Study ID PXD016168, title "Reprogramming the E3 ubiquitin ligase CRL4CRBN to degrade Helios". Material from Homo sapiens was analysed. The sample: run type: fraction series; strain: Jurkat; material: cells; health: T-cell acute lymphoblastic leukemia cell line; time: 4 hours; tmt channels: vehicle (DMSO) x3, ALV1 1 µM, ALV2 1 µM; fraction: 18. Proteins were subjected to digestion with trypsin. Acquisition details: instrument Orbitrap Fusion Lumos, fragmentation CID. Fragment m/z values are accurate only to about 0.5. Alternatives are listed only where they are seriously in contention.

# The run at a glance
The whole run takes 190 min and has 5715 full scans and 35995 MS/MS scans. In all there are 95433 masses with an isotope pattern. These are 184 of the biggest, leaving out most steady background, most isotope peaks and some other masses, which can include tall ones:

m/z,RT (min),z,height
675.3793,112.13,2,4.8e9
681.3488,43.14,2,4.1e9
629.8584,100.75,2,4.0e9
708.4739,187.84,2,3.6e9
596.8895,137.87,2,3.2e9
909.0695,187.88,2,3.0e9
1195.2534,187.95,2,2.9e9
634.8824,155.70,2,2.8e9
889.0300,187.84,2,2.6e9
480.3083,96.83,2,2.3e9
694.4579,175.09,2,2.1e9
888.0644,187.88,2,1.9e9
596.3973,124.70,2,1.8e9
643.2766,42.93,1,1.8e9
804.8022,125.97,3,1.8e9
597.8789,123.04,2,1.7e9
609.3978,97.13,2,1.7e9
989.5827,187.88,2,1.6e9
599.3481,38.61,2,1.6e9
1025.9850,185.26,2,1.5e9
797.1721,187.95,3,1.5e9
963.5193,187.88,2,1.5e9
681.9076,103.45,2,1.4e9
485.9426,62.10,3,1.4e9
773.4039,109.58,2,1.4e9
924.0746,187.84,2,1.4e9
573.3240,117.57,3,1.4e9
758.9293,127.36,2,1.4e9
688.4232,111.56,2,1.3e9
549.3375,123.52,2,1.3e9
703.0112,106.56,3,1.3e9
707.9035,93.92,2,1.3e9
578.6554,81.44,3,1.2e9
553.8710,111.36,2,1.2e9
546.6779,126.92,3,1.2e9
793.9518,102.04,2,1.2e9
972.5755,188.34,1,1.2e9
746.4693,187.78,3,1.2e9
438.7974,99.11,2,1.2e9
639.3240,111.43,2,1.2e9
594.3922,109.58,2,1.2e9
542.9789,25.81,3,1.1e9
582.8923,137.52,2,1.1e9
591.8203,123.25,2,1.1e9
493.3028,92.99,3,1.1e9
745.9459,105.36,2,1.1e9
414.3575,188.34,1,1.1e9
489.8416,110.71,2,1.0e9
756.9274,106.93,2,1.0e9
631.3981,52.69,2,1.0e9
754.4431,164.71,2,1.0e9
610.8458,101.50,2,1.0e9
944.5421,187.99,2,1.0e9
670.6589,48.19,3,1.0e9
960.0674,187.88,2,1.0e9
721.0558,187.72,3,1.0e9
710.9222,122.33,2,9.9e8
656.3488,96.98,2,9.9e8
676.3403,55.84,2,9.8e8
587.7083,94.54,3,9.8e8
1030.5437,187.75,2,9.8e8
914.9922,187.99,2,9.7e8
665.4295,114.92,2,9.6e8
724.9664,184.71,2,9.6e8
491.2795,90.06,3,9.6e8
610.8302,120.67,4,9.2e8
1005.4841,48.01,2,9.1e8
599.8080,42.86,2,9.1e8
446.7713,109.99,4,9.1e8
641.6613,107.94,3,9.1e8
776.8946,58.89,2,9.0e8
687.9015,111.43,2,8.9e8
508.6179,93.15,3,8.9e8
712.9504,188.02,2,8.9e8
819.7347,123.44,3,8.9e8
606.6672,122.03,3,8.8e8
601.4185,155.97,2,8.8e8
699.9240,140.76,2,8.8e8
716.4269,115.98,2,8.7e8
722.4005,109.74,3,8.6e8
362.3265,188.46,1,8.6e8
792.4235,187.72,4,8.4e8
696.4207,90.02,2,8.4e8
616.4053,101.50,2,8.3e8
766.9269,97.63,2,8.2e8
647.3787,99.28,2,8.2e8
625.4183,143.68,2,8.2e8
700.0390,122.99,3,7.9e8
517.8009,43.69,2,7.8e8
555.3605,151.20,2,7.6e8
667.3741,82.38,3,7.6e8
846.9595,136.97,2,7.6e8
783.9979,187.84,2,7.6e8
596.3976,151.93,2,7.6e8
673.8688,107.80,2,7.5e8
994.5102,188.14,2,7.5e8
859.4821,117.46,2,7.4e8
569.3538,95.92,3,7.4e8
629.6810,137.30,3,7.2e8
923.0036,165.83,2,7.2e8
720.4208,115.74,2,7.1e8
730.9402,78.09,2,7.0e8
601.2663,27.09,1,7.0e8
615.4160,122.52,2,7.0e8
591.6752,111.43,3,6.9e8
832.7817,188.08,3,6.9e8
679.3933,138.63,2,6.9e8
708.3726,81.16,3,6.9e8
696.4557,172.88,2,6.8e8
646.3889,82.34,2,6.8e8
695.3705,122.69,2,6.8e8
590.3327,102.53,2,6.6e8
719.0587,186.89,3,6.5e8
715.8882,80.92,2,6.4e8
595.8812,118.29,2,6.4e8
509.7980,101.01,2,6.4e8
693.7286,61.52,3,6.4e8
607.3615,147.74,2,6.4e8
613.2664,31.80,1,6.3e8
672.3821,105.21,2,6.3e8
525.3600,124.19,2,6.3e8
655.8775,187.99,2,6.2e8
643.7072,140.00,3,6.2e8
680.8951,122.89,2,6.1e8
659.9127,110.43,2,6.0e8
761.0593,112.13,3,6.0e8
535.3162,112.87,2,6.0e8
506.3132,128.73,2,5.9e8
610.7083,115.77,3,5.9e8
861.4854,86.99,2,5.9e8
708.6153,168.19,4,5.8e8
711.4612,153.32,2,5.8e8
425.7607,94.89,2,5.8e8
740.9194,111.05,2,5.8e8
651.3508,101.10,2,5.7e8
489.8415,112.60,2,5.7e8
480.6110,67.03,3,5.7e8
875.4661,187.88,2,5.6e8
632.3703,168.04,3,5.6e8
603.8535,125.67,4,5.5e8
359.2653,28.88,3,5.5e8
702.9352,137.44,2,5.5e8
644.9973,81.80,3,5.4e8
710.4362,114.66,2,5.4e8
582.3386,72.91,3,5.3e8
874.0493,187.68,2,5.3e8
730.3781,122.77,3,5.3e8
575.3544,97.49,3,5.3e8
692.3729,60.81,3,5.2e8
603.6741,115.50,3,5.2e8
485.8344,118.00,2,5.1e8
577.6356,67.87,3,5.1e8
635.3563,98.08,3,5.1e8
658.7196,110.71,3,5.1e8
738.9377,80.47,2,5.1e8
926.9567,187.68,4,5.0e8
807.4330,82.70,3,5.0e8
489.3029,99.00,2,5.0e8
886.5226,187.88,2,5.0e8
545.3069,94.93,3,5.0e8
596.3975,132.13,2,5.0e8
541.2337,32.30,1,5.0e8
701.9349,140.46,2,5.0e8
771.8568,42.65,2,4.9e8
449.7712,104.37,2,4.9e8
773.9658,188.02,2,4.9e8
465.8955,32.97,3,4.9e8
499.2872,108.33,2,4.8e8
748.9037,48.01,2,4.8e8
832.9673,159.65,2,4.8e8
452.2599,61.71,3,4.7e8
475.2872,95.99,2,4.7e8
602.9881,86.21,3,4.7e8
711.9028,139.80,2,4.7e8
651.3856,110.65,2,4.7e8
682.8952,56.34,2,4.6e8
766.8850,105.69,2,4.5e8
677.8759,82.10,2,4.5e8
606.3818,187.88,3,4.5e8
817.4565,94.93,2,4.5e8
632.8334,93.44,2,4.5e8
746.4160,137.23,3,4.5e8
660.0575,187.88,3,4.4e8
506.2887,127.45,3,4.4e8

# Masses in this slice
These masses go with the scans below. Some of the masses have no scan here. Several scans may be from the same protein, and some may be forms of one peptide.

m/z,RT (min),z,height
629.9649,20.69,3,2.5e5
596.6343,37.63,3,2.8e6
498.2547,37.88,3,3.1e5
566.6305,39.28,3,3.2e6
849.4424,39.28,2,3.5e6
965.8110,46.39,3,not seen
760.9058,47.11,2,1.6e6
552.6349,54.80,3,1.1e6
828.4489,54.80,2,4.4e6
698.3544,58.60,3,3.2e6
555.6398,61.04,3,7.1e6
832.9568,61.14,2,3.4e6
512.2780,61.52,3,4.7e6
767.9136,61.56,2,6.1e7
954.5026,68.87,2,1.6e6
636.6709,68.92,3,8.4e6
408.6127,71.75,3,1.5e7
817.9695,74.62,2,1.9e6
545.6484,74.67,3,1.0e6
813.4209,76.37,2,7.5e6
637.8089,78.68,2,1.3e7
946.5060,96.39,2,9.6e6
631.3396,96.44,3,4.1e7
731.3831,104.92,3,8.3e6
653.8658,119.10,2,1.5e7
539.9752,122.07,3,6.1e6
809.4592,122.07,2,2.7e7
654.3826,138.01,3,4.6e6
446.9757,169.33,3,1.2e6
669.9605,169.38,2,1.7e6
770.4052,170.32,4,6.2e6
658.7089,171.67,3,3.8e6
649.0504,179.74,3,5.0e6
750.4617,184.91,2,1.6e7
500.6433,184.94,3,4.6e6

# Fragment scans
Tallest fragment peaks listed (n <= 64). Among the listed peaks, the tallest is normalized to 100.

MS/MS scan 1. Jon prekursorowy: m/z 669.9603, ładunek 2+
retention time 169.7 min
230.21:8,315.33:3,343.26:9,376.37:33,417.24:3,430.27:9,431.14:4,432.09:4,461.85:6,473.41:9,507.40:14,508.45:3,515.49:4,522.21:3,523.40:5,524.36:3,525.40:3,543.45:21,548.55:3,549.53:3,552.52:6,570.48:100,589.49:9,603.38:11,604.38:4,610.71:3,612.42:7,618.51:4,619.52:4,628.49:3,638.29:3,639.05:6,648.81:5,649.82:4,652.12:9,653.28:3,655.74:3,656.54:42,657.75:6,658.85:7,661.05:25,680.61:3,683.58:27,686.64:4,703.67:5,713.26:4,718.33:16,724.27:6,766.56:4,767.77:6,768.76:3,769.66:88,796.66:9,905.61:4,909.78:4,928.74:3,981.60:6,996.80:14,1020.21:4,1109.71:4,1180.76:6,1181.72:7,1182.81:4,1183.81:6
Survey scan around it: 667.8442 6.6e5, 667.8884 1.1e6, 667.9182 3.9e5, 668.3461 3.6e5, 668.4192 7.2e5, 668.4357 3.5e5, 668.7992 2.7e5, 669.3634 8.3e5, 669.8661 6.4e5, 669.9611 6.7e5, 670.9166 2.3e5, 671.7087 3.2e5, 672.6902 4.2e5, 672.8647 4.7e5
Likeliest peptide: (tmt)-ISLIIPPK(tmt) (99%)
Fragment annotation:
y1	376.37
y2	473.41
y3	570.48
y4	683.58
y5	796.66
y6	909.78
y7	996.80
b1	343.26
b2	430.27
b3	543.45
b4	656.54
b5	769.66
y3-H2O	552.52
a1	315.33
a3	515.49
parent-H2O 2+	661.05
b2 13C	431.14

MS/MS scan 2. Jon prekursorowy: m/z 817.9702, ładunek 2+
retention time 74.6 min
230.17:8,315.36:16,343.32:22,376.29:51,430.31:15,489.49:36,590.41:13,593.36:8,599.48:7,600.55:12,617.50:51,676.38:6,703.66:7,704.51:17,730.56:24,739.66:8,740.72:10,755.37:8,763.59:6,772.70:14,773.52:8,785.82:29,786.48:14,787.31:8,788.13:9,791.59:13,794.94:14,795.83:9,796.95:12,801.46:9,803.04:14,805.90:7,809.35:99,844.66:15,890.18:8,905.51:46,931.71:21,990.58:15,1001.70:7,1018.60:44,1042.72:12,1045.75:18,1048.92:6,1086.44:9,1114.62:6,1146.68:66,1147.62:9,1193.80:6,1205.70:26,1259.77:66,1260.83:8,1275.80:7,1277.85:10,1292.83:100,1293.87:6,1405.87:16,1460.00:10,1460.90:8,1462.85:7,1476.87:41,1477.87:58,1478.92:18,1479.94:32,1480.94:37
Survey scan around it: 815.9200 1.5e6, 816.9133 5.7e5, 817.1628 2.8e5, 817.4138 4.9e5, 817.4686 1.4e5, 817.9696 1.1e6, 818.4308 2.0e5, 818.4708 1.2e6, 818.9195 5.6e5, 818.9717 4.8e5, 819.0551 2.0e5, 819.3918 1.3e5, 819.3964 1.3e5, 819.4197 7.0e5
Likeliest peptide: (tmt)-ISC(cam)NSNIQIK(tmt) (99%)
Fragment annotation:
y1	376.29
y2	489.49
y3	617.50
y4	730.56
y5	844.66
y6	931.71
y7	1045.75
y8	1205.70
y9	1292.83
b1	343.32
b2	430.31
b3	590.41
b4	704.51
b5	791.59
b6	905.51
b7	1018.60
b8	1146.68
b9	1259.77
y3-H2O	599.48
y3-NH3	600.55
y9-NH3	1275.80
b7-NH3	1001.70
a1	315.36
a4	676.38
a5	763.59
a7	990.58
parent-H2O 2+	809.35
b8 13C	1147.62
b9 13C	1260.83
y9 13C	1293.87

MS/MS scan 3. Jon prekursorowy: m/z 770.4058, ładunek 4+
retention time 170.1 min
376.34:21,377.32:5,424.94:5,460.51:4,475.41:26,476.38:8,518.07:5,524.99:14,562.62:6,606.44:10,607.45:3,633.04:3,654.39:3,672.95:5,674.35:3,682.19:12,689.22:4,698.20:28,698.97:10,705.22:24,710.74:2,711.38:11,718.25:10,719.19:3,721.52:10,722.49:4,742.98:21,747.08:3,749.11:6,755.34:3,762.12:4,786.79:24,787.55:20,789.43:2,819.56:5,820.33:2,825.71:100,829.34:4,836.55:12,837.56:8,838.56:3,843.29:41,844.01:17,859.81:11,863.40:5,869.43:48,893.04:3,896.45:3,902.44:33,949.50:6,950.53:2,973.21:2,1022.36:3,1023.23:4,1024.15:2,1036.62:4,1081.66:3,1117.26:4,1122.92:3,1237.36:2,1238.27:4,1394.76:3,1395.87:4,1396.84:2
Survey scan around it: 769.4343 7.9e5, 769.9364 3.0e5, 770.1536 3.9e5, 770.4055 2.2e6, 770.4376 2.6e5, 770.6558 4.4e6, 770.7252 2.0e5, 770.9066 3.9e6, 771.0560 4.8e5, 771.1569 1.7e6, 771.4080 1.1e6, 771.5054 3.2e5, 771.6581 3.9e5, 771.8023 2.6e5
Likeliest peptide: (tmt)-VEPVGHADTGLEHIPNFSLDDMVK(tmt) (99%)
Fragment annotation:
y1	376.34
y2	475.41
y3	606.44
y4	721.52
y5	836.55
y6	949.50
y7	1036.62
y10	1394.76
y10 2+	698.20
y16 2+	1023.23
b4	654.39
b5	711.38
b6 2+	424.94
b7 2+	460.51
b12 2+	718.25
b13 2+	786.79
b13 3+	524.99
b14 2+	843.29
b17 2+	1022.36
b21 2+	1237.36
y1 13C	377.32
y2 13C	476.38
y3 13C	607.45
y4 13C	722.49
y5 13C	837.56
y6 13C	950.53

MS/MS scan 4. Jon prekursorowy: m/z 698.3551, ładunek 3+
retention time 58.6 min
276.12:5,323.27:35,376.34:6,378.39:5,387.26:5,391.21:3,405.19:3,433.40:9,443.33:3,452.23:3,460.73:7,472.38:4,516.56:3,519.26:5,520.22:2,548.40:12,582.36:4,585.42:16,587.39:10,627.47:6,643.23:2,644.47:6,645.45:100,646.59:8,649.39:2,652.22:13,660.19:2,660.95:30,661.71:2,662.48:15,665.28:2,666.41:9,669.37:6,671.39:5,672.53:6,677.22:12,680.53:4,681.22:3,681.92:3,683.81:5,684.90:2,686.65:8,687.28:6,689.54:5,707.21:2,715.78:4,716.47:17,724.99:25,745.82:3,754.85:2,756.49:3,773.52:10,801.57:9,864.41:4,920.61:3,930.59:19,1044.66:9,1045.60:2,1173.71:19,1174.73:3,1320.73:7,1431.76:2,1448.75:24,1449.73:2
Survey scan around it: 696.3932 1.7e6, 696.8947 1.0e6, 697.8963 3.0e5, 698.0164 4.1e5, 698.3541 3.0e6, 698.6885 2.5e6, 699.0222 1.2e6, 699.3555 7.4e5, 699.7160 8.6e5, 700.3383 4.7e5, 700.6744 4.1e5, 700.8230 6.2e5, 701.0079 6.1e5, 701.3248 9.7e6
Likeliest peptide: (tmt)-EILSEENEM(ox)QPN(deam)GK(tmt) (98%)
Fragment annotation:
y1	376.34
y2	433.40
y3	548.40
y4	645.45
y4 2+	323.27
y5	773.52
y5 2+	387.26
y6	920.61
y8 2+	582.36
y11 2+	754.85
b2	472.38
b3	585.42
b4	672.53
b5	801.57
b6	930.59
b7	1044.66
b8	1173.71
b8 2+	587.39
b9	1320.73
b9 2+	660.95
b10	1448.75
b10 2+	724.99
y4-H2O	627.47
y5-NH3	756.49
b10-NH3	1431.76
a4	644.47
y4 13C	646.59
b7 13C	1045.60
b8 13C	1174.73
b10 13C	1449.73

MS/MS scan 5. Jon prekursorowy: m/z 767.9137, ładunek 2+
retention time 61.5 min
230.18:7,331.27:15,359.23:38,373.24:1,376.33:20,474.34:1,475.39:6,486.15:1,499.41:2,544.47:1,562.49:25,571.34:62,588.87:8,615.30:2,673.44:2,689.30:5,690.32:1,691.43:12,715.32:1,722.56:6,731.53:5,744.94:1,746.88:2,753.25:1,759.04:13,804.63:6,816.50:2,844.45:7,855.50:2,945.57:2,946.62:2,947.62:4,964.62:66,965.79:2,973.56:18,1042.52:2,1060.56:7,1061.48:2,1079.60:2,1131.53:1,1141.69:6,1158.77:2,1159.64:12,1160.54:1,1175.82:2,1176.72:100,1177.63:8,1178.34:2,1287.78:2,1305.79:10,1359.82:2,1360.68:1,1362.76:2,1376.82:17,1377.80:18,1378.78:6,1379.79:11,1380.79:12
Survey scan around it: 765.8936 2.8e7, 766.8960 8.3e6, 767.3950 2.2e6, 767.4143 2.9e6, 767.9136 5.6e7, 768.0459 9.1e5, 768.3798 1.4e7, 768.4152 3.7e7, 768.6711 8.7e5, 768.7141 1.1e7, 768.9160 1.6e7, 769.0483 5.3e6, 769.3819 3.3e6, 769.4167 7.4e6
Likeliest peptide: (tmt)-EPDC(cam)LESVK(tmt) (99%)
Fragment annotation:
y1	376.33
y2	475.39
y3	562.49
y4	691.43
y5	804.63
y6	964.62
y8	1176.72
y8 2+	588.87
b1	359.23
b3	571.34
b4	731.53
b5	844.45
b6	973.56
b7	1060.56
b8	1159.64
y4-H2O	673.44
y6-NH3	947.62
y8-H2O	1158.77
b7-H2O	1042.52
b8-H2O	1141.69
a1	331.27
a6	945.57
parent-H2O 2+	759.04
y6 13C	965.79
b7 13C	1061.48
b8 13C	1160.54
y8 13C	1177.63

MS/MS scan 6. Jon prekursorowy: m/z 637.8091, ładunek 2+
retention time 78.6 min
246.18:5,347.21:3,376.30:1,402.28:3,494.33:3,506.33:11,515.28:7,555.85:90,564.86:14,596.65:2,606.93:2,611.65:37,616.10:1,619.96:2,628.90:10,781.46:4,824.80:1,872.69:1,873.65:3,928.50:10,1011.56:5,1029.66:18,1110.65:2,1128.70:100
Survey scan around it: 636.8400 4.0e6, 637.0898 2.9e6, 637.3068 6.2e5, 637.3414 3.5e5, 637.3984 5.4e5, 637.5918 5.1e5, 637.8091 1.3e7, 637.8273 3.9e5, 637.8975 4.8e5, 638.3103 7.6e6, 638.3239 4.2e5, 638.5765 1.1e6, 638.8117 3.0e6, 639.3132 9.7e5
Likeliest peptide: (tmt)-YGDSEFTVQ (99%)
Fragment annotation:
y2	246.18
y3	347.21
y4	494.33
b5	781.46
b6	928.50
b7	1029.66
b8	1128.70
b7-H2O	1011.56
b8-H2O	1110.65
parent-H2O 2+	628.90

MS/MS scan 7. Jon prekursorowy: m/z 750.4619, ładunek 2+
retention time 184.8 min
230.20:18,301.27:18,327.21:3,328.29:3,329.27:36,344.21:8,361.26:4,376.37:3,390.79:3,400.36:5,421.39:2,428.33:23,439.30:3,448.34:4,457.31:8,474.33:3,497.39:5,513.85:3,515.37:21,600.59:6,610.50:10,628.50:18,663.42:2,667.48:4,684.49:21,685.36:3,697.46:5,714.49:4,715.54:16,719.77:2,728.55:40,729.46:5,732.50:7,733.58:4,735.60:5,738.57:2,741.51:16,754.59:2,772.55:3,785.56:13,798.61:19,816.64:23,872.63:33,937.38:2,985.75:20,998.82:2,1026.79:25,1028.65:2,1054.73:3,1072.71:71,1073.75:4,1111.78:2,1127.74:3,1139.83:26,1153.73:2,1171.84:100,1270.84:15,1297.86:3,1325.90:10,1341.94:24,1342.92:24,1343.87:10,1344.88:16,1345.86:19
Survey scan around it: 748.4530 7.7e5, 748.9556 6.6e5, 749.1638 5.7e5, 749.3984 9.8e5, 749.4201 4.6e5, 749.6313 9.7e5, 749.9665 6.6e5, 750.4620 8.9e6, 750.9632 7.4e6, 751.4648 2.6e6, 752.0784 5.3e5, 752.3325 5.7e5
Likeliest peptide: (tmt)-VVSLSTPIIWR (99%)
Fragment annotation:
y2	361.26
y3	474.33
y5	684.49
y6	785.56
y7	872.63
y8	985.75
y9	1072.71
y10	1171.84
b1	329.27
b2	428.33
b3	515.37
b4	628.50
b5	715.54
b6	816.64
b8	1026.79
b9	1139.83
b10	1325.90
y2-NH3	344.21
y3-NH3	457.31
y5-NH3	667.48
y9-H2O	1054.73
y10-H2O	1153.73
b3-H2O	497.39
b4-H2O	610.50
b5-H2O	697.46
b6-H2O	798.61
a1	301.27
a2	400.36
a4	600.59
a8	998.82
a9	1111.78
a10	1297.86
parent-H2O 2+	741.51
y5 13C	685.36
y9 13C	1073.75

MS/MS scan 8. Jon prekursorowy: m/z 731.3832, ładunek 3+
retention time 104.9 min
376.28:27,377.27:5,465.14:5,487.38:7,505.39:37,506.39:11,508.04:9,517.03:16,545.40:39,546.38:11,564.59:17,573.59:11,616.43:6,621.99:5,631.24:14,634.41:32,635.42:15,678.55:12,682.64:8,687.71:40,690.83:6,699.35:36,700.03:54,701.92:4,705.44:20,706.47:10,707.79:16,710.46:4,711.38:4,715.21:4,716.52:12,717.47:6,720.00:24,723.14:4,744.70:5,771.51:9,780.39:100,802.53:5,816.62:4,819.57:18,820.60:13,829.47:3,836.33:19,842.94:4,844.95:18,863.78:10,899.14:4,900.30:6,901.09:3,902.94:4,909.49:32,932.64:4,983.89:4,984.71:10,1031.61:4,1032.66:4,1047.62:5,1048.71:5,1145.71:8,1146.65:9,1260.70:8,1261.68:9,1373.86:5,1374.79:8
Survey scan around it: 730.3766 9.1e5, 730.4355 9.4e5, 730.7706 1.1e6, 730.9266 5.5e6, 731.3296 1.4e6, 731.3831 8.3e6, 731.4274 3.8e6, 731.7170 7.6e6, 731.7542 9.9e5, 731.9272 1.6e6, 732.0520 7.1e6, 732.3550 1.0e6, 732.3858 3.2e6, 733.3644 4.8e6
Likeliest peptide: (tmt)-DSLPSSDTLDLNAEEK(tmt) (99%)
Fragment annotation:
y1	376.28
y2	505.39
y3	634.41
y4	705.44
y5	819.57
y6	932.64
y7	1047.62
y9	1261.68
b3	545.40
b6	816.62
b8	1032.66
b8 2+	517.03
b9	1145.71
b9 2+	573.59
b10	1260.70
b11	1373.86
b11 2+	687.71
b13 2+	780.39
y2-H2O	487.38
y3-H2O	616.43
y5-NH3	802.53
b8-H2O 2+	508.04
b9-H2O 2+	564.59
b10-H2O 2+	621.99
b11-H2O 2+	678.55
b10 2+ or y9 2+	631.24
y1 13C	377.27
y2 13C	506.39
b3 13C	546.38
y3 13C	635.42
y4 13C	706.47

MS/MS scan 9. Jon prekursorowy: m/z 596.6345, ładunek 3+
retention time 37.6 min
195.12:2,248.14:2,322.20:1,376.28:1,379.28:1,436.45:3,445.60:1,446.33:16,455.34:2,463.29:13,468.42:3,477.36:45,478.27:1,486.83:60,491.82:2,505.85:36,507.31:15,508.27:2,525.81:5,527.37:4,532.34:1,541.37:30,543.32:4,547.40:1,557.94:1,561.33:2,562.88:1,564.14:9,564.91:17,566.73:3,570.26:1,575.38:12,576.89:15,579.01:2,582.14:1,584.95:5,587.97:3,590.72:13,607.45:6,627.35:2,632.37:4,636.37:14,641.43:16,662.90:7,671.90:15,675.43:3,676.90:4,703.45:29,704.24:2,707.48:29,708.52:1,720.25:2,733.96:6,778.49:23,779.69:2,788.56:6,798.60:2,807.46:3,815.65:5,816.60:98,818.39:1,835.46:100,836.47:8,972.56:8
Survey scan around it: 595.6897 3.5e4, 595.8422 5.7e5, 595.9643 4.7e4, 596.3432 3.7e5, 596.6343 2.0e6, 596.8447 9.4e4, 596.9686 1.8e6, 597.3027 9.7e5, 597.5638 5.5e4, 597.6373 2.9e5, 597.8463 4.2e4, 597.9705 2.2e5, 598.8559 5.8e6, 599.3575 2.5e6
Likeliest peptide: (tmt)-TDEGALHGAAEANFR (99%)
Fragment annotation:
y3	436.45
y4	507.31
y5	636.37
y6	707.48
y7	778.49
y8	835.46
y9	972.56
y9 2+	486.83
y10 2+	543.32
y12 2+	607.45
y13 2+	671.90
b2	446.33
b3	575.38
b4	632.37
b5	703.45
b6	816.60
b7 2+	477.36
b8 2+	505.85
b9 2+	541.37
b10 2+	576.89
b11 2+	641.43
b12 2+	676.90
b13 2+	733.96
b14 2+	807.46
y13-H2O 2+	662.90
b7-H2O 2+	468.42
a5	675.43
a6	788.56
parent-H2O 3+	590.72
y4 13C	508.27
y6 13C	708.52
y8 13C	836.47

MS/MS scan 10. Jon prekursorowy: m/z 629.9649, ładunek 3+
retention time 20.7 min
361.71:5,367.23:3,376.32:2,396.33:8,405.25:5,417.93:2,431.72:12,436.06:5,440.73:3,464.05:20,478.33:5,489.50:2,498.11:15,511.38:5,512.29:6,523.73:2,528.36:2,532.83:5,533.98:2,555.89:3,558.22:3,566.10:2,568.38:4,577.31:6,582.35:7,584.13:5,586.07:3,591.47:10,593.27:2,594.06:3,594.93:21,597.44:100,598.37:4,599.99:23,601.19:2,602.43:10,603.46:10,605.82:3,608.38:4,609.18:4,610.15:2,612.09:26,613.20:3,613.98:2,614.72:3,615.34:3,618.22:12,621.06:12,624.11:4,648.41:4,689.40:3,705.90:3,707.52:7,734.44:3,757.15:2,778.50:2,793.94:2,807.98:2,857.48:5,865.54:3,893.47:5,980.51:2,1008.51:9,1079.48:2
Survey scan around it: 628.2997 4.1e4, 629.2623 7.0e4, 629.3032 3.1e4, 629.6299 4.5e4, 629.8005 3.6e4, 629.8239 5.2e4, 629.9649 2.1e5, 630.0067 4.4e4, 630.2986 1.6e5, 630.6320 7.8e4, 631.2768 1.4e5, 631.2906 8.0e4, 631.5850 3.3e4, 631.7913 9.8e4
Likeliest peptide: (tmt)-HSGPNSADS(fo)ANDGFVR (90%)
Fragment annotation:
y4	478.33
y5	593.27
y6	707.52
y7	778.50
y8	893.47
y9	1008.51
y10	1079.48
b1	367.23
b3	511.38
b4	608.38
b8 2+	498.11
b9 2+	555.89
b10 2+	591.47
b11 2+	648.41
b12 2+	705.90
b13 2+	734.44
b14 2+	807.98
b15 2+	857.48

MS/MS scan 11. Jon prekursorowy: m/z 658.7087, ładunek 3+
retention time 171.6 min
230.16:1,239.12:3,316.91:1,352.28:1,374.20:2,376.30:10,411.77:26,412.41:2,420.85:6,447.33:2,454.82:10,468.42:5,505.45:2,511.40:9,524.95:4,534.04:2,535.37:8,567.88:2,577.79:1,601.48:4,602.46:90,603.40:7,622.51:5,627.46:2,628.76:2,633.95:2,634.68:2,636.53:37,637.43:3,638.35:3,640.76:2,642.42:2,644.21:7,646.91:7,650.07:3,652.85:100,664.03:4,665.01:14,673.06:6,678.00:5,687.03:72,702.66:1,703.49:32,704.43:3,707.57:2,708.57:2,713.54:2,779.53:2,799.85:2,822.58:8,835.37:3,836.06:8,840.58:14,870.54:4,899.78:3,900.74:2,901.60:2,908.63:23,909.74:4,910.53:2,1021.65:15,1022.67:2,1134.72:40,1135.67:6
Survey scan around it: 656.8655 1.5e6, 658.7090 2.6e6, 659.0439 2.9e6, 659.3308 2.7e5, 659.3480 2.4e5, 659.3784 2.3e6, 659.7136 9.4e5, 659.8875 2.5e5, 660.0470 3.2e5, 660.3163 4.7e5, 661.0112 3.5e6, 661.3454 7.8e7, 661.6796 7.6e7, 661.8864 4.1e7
Likeliest peptide: (tmt)-SAFPFELLHTPEK(tmt) (99%)
Fragment annotation:
y1	376.30
y2	505.45
y3	602.46
y4	703.49
y5	840.58
y5 2+	420.85
y7 2+	534.04
b3	535.37
b5	779.53
b6	908.63
b6 2+	454.82
b7	1021.65
b7 2+	511.40
b8	1134.72
b9 2+	636.53
b10 2+	687.03
y5-H2O	822.58
b9-H2O 2+	627.46
b10-H2O 2+	678.00
parent-H2O 3+	652.85
y3 13C	603.40
y4 13C	704.43
b6 13C	909.74
b7 13C	1022.67
b8 13C	1135.67

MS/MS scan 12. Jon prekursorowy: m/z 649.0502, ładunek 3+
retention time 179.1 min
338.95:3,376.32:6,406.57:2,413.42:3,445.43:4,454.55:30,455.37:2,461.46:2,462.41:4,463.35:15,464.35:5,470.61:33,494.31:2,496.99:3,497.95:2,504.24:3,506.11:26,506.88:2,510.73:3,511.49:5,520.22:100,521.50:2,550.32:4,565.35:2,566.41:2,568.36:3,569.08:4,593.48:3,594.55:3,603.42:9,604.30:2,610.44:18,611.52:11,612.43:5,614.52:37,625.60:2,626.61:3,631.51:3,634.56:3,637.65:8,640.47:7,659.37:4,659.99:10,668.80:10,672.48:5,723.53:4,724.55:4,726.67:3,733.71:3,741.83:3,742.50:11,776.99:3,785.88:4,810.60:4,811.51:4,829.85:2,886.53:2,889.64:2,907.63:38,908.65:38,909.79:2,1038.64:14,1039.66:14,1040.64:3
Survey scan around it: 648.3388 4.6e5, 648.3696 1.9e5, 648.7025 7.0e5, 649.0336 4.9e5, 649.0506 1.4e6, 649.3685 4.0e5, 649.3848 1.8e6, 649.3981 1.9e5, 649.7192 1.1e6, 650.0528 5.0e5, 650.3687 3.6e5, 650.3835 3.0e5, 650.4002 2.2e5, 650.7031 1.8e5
Likeliest peptide: (tmt)-LLHTMNVPSLFSK(tmt) (99%)
Fragment annotation:
y1	376.32
y2	463.35
y3	610.44
y4	723.53
y5	810.60
y6	907.63
y6 2+	454.55
b3	593.48
b6 2+	470.61
b7	1038.64
b7 2+	520.22
b8 2+	568.36
b10 2+	668.80
y2 13C	464.35

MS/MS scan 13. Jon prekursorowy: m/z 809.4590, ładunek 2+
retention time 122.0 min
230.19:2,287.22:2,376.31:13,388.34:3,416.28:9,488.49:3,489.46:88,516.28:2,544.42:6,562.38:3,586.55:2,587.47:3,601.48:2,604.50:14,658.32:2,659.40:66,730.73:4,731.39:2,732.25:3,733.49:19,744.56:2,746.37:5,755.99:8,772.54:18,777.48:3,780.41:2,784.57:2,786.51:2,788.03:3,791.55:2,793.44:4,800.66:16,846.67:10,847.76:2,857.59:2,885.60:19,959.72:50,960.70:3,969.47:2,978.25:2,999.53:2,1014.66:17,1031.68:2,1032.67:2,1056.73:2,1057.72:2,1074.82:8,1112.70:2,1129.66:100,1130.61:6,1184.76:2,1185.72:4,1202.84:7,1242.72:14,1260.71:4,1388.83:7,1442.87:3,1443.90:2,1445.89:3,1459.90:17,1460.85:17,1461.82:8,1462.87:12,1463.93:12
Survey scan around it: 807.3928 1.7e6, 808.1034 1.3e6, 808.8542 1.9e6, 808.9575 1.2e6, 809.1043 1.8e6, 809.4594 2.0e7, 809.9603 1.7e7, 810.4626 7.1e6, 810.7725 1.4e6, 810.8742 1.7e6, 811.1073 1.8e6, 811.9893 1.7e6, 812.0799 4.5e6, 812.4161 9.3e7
Likeliest peptide: (tmt)-GEQDLIEDLK(tmt) (99%)
Fragment annotation:
y1	376.31
y2	489.46
y3	604.50
y4	733.49
y5	846.67
y6	959.72
y7	1074.82
y8	1202.84
b2	416.28
b3	544.42
b4	659.40
b5	772.54
b6	885.60
b7	1014.66
b8	1129.66
b9	1242.72
y3-NH3	587.47
y7-H2O	1056.73
y8-H2O	1184.76
y8-NH3	1185.72
a2	388.34
a6	857.59
parent-H2O 2+	800.66
y5 13C	847.76
y6 13C	960.70
b8 13C	1130.61

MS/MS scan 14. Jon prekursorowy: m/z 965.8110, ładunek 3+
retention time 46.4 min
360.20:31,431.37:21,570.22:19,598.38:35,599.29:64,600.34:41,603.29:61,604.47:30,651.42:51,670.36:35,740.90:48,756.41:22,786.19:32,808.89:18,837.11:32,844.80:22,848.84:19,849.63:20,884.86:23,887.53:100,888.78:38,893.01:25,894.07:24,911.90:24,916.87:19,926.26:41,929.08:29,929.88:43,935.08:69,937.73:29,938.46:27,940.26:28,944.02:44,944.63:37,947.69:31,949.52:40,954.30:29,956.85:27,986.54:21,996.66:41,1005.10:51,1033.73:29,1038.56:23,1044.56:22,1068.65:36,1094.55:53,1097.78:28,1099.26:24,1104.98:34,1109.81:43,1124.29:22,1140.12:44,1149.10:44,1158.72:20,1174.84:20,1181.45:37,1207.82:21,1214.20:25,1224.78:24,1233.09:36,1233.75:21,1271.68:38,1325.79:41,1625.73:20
Likeliest peptide: (tmt)-SAAGSPPAVAAAGSGNGAGGGGGVGC(cam)APAAGAGR selected as M+1 (50%); alternatively (tmt)-SAAGSPPAVAAAGSGN(deam)GAGGGGGVGC(cam)APAAGAGR (40%)
The extra dalton could be deamidation or an isotope peak.
Fragment annotation (first sequence):
y4	360.20
y7	599.29
y8	670.36
y10	887.53
y11	986.54
y16	1271.68
y20 2+	786.19
y24 2+	929.08
b5	603.29
b10	1038.56
b11	1109.81
b29 2+	1233.09
y5 or a3	431.37
b5 13C	604.47

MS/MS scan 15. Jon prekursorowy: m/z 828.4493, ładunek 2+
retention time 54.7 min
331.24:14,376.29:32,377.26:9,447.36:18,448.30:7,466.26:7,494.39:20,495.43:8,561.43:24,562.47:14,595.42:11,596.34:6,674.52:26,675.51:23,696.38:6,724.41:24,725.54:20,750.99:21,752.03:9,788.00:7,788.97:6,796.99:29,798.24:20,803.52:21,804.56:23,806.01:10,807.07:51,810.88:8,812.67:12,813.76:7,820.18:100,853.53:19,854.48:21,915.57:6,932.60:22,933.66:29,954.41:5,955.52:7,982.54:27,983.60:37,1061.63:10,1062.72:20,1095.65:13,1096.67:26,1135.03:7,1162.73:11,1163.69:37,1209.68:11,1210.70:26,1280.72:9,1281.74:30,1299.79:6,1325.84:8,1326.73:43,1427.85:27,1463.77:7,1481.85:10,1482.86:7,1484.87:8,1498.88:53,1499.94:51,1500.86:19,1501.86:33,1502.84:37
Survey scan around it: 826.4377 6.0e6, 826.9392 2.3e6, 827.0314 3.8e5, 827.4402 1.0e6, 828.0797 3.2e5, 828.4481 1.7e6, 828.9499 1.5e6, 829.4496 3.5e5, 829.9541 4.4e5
Likeliest peptide: (tmt)-TYTEEELNAK(tmt) (99%)
Fragment annotation:
y1	376.29
y2	447.36
y3	561.43
y4	674.52
y5	803.52
y6	932.60
y7	1061.63
y8	1162.73
y9	1325.84
b1	331.24
b2	494.39
b3	595.42
b4	724.41
b5	853.53
b6	982.54
b7	1095.65
b8	1209.68
b9	1280.72
y6-NH3	915.57
a2	466.26
a4	696.38
y1 13C	377.26
y2 13C	448.30
b2 13C	495.43

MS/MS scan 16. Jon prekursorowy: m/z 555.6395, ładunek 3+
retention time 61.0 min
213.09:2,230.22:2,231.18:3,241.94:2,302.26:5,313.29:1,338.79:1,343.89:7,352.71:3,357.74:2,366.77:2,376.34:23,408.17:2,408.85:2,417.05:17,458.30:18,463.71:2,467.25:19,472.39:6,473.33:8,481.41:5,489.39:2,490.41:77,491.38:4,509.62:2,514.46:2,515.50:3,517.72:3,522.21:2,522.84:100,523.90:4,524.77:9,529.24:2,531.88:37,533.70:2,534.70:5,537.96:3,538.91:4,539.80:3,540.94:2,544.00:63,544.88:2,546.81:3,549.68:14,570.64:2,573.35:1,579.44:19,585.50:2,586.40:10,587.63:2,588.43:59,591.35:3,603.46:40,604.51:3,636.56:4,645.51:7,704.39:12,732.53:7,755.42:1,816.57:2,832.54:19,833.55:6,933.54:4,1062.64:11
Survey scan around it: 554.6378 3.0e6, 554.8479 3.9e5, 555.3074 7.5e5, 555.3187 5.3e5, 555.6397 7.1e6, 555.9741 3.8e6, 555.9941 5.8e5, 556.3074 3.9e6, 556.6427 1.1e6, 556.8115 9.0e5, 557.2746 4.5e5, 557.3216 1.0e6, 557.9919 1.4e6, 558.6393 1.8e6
Likeliest peptide: (tmt)-NC(cam)SLQTELNK(tmt) (99%)
Fragment annotation:
y1	376.34
y2	490.41
y3	603.46
y3 2+	302.26
y4	732.53
y6 2+	481.41
y7 2+	537.96
b3	591.35
b4	704.39
b5	832.54
b5 2+	417.05
b6	933.54
b6 2+	467.25
b7	1062.64
b7 2+	531.88
b8 2+	588.43
b9 2+	645.51
y2-NH3	473.33
y3-H2O	585.50
y3-NH3	586.40
b6-H2O 2+	458.30
b7-H2O 2+	522.84
b8-H2O 2+	579.44
b9-H2O 2+	636.56
parent-H2O 3+	549.68
y2 13C	491.38
y3 13C	604.51

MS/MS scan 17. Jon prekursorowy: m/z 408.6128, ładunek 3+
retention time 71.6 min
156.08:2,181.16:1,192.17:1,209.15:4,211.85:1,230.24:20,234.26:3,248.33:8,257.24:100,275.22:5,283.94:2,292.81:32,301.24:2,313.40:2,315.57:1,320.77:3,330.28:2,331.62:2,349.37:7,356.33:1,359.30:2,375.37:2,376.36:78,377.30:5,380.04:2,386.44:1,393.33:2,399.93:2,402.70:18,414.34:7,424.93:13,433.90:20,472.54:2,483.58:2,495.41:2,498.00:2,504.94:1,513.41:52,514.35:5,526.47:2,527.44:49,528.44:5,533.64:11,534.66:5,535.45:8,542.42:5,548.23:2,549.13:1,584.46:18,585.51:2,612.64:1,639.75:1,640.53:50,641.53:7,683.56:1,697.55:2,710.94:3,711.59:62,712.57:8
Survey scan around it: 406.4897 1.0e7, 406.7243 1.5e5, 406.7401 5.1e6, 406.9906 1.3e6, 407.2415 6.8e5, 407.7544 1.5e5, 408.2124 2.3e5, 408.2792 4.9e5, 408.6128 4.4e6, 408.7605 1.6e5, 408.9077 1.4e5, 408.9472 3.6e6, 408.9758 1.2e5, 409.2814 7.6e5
Likeliest peptide: (tmt)-ALLLAHK(tmt) (99%)
Fragment annotation:
y1	376.36
y2	513.41
y2 2+	257.24
y3	584.46
y3 2+	292.81
y4 2+	349.37
b2	414.34
b3	527.44
b4	640.53
b4 2+	320.77
b5	711.59
b6 2+	424.93
parent-H2O 3+	402.70
y1 13C	377.30
y2 13C	514.35
b3 13C	528.44
y3 13C	585.51
b4 13C	641.53
b5 13C	712.57

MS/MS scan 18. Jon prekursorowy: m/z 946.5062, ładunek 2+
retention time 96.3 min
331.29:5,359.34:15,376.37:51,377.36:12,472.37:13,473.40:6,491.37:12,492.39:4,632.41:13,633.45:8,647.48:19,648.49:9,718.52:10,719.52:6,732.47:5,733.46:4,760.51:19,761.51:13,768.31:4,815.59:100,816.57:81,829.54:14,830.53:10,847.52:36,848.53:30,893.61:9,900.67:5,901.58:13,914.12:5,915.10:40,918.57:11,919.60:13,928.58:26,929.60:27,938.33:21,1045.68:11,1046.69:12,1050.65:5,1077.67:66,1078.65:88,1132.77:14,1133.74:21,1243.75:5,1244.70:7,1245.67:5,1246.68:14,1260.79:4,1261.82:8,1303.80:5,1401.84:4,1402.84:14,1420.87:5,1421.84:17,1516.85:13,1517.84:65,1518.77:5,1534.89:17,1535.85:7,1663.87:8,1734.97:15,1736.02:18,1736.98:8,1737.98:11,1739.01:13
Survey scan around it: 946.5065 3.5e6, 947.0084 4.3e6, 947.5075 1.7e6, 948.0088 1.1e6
Likeliest peptide: (tmt)-ELC(cam)QSVMPAGVDK(tmt) (99%)
Fragment annotation:
y1	376.37
y2	491.37
y4	647.48
y5	718.52
y6	815.59
y8	1045.68
y9	1132.77
y10	1260.79
y11	1420.87
b1	359.34
b2	472.37
b3	632.41
b4	760.51
b5	847.52
b7	1077.67
b9	1245.67
b11	1401.84
b12	1516.85
y10-NH3	1243.75
y11-H2O	1402.84
b5-H2O	829.54
a1	331.29
a4	732.47
a6	918.57
b6-H2O or y7-H2O	928.58
b6-NH3 or y7-NH3	929.60
y1 13C	377.36
y2 13C	492.39
y4 13C	648.49
y5 13C	719.52

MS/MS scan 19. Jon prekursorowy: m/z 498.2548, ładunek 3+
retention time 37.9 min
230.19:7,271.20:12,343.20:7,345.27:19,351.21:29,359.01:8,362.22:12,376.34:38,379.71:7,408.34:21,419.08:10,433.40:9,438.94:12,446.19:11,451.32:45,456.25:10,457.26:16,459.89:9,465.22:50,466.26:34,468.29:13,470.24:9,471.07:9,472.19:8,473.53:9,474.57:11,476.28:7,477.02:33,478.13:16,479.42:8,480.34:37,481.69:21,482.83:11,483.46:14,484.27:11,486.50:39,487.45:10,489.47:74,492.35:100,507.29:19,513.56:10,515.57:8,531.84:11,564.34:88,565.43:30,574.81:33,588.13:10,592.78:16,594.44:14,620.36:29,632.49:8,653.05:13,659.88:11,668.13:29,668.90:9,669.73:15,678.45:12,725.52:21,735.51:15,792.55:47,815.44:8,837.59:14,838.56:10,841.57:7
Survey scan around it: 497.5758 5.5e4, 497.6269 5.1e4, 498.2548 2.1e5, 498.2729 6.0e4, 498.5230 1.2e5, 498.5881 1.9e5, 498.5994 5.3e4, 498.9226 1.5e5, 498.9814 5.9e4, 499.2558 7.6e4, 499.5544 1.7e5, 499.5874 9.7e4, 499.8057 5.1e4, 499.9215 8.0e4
Likeliest peptide: (tmt)-N(deam)GYLGGHGFNAR (99%)
Fragment annotation:
y4	507.29
y5	564.34
y6 2+	351.21
y7 2+	379.71
y8	815.44
y8 2+	408.34
y11 2+	574.81
b1	345.27
b4	678.45
b5	735.51
b6	792.55
b11 2+	659.88
y3-NH3	343.20
b7 2+ or y9 2+	465.22
parent-H2O 3+	492.35

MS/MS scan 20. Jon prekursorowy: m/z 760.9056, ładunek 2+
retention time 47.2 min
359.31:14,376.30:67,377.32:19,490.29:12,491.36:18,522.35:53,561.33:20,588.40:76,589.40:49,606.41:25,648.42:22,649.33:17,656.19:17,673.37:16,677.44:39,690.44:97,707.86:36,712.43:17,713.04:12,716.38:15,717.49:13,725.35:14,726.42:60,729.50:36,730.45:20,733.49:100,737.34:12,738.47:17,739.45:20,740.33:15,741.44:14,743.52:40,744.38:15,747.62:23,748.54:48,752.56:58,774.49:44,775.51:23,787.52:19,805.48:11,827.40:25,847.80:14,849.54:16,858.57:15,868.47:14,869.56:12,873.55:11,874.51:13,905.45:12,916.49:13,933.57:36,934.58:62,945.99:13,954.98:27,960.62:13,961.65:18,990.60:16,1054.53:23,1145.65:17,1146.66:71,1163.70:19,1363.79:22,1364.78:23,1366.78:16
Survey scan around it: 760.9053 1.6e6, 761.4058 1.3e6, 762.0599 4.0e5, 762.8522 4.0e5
Likeliest peptide: (tmt)-EMASVGEPDK(tmt) (99%)
Fragment annotation:
y1	376.30
y2	491.36
y3	588.40
y4	717.49
y5	774.49
y6	873.55
y7	960.62
b1	359.31
b2	490.29
b3	561.33
b4	648.42
b7	933.57
b9	1145.65
b5-H2O	729.50
y1 13C	377.32
b5-H2O 13C	730.45
y5 13C	775.51

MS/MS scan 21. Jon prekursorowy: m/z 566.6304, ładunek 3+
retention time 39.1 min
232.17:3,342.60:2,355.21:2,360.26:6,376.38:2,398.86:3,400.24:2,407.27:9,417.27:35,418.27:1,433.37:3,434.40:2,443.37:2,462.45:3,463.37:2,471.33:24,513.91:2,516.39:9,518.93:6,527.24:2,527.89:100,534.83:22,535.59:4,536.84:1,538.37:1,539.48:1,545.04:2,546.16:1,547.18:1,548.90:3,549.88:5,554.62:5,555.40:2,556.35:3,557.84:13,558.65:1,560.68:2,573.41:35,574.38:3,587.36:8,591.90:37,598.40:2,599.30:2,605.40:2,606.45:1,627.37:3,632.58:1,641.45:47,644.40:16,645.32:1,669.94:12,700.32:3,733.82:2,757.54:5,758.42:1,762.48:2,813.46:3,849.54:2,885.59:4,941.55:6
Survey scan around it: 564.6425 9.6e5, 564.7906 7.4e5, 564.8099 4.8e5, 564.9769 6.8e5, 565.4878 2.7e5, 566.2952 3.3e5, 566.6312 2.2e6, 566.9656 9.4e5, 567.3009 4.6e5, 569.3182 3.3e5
Likeliest peptide: (tmt)-DQNPEQLAGVGQGR (99%)
Fragment annotation:
y2	232.17
y3	360.26
y4	417.27
y5	516.39
y6	573.41
y7	644.40
y8	757.54
y9	885.59
y9 2+	443.37
b3	587.36
b5	813.46
b5 2+	407.27
b6	941.55
b6 2+	471.33
b7 2+	527.89
b9 2+	591.90
b10 2+	641.45
b11 2+	669.94
b13 2+	762.48
y7-NH3	627.37
b7-H2O 2+	518.93
y4 13C	418.27
y6 13C	574.38
y7 13C	645.32
y8 13C	758.42

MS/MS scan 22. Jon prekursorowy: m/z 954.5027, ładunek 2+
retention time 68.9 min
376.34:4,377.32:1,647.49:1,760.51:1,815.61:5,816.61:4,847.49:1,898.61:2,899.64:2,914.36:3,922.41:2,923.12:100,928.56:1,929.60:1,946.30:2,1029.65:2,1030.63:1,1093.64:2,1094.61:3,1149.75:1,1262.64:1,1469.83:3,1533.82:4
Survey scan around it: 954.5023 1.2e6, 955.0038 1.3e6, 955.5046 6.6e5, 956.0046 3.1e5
Relative to scan 18, the neutral mass is about 15.99 Da heavier. The peaks in common include scan 18's b4, b5, y1, y4 and y6. Moved by the same mass: scan 18's b7 to 1093.64.
Likeliest peptide: (tmt)-ELC(cam)QSVM(ox)PAGVDK(tmt) (90%)
Fragment annotation:
y1	376.34
y4	647.49
y6	815.61
b4	760.51
b5	847.49
b7	1093.64
b6-H2O	928.56
parent-NH3 2+	946.30
y1 13C	377.32

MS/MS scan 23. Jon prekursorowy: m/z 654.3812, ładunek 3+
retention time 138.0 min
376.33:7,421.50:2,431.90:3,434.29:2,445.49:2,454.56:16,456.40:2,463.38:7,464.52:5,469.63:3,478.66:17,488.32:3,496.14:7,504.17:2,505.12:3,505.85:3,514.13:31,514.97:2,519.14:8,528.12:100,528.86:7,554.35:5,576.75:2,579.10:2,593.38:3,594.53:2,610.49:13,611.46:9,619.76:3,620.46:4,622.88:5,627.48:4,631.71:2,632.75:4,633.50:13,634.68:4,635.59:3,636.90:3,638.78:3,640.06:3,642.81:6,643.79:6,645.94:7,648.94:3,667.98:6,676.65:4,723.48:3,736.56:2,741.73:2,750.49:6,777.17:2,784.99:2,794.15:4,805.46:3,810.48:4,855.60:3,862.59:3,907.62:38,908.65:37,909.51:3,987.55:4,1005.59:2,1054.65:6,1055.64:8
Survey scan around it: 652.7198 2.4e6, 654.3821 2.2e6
Compared with scan 12, this peptide measures about 15.99 Da heavier. The peaks in common include scan 12's y1, y2, y3, y4, y6 and y6 2+. Moved by the same mass, divided by the ion's charge: that scan's b6 2+ to 478.66, b7 to 1054.65, b7 2+ to 528.12.
Likeliest peptide: (tmt)-LLHTM(ox)NVPSLFSK(tmt) (99%)
Fragment annotation:
y1	376.33
y2	463.38
y3	610.49
y4	723.48
y6	907.62
y6 2+	454.56
b2	456.40
b6 2+	478.66
b7	1054.65
b7 2+	528.12

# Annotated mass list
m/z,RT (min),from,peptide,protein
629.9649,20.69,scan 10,(tmt)-HSGPNSADS(fo)ANDGFVR,HNRNPF
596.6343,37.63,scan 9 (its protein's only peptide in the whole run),(tmt)-TDEGALHGAAEANFR,HOXA7 (rests on one peptide)
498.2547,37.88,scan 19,(tmt)-N(deam)GYLGGHGFNAR,PARD3
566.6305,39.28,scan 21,(tmt)-DQNPEQLAGVGQGR,TIMELESS
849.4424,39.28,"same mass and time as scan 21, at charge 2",(tmt)-DQNPEQLAGVGQGR,TIMELESS
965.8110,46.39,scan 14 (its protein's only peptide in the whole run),(tmt)-SAAGSPPAVAAAGSGNGAGGGGGVGC(cam)APAAGAGR selected as M+1 (uncertain),GLCCI1 (rests on one peptide)
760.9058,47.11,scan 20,(tmt)-EMASVGEPDK(tmt),MICAL3
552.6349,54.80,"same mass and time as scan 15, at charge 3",(tmt)-TYTEEELNAK(tmt),MICAL3
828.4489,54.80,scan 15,(tmt)-TYTEEELNAK(tmt),MICAL3
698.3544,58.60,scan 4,(tmt)-EILSEENEM(ox)QPN(deam)GK(tmt),ACSL4
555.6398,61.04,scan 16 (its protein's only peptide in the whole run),(tmt)-NC(cam)SLQTELNK(tmt),CCP110 (rests on one peptide)
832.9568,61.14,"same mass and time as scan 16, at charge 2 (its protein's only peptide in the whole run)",(tmt)-NC(cam)SLQTELNK(tmt),CCP110 (rests on one peptide)
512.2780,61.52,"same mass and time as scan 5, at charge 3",(tmt)-EPDC(cam)LESVK(tmt),TIMELESS
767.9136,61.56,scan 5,(tmt)-EPDC(cam)LESVK(tmt),TIMELESS
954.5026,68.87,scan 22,(tmt)-ELC(cam)QSVM(ox)PAGVDK(tmt),NUP205
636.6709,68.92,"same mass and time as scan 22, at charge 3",(tmt)-ELC(cam)QSVM(ox)PAGVDK(tmt),NUP205
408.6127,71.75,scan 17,(tmt)-ALLLAHK(tmt),TIMELESS
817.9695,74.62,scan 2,(tmt)-ISC(cam)NSNIQIK(tmt),NUP205
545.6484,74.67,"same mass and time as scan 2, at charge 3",(tmt)-ISC(cam)NSNIQIK(tmt),NUP205
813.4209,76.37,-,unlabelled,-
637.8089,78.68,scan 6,(tmt)-YGDSEFTVQ,HNRNPF
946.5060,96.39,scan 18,(tmt)-ELC(cam)QSVMPAGVDK(tmt),NUP205
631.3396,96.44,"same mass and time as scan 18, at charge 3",(tmt)-ELC(cam)QSVMPAGVDK(tmt),NUP205
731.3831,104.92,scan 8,(tmt)-DSLPSSDTLDLNAEEK(tmt),MICAL3
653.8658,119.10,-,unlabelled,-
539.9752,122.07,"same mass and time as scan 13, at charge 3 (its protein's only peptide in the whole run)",(tmt)-GEQDLIEDLK(tmt),NET1 (rests on one peptide)
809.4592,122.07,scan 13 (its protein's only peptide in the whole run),(tmt)-GEQDLIEDLK(tmt),NET1 (rests on one peptide)
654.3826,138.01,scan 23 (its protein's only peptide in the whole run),(tmt)-LLHTM(ox)NVPSLFSK(tmt),BLOC1S4 (rests on one peptide)
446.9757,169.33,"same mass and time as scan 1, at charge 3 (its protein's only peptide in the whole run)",(tmt)-ISLIIPPK(tmt),ETF1 (rests on one peptide)
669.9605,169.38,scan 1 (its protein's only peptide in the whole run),(tmt)-ISLIIPPK(tmt),ETF1 (rests on one peptide)
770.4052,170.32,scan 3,(tmt)-VEPVGHADTGLEHIPNFSLDDMVK(tmt),PARD3
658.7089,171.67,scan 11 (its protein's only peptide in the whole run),(tmt)-SAFPFELLHTPEK(tmt),EPHX1 (rests on one peptide)
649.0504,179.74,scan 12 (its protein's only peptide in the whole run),(tmt)-LLHTMNVPSLFSK(tmt),BLOC1S4 (rests on one peptide)
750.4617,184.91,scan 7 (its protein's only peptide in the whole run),(tmt)-VVSLSTPIIWR,TSPYL1 (rests on one peptide)
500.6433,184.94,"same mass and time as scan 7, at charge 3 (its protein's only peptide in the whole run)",(tmt)-VVSLSTPIIWR,TSPYL1 (rests on one peptide)

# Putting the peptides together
- Scans 2, 18 and 22: 2 peptides of Nuclear pore complex protein Nup205 (NUP205, Q92621). These scans cover residues 923-932 and 1853-1865 of its 2012 residues.
- Scans 3 and 19: 2 peptides of Partitioning defective 3 homolog (PARD3, Q8TEW0). These scans cover residues 250-273 and 1267-1278 of its 1356 residues.
- Scans 5, 17 and 21: 3 peptides of Protein timeless homolog (TIMELESS, Q9UNS1). These scans cover residues 28-36, 228-241 and 1136-1142 of its 1208 residues.
- Scans 6 and 10: 2 peptides of Heterogeneous nuclear ribonucleoprotein F (HNRNPF, P52597). These scans cover residues 99-114 and 276-284 of its 415 residues.
- Scans 8, 15 and 20: 3 peptides of [F-actin]-monooxygenase MICAL3 (MICAL3, Q7RTP6). These scans cover residues 600-609, 625-640 and 1818-1827 of its 2002 residues.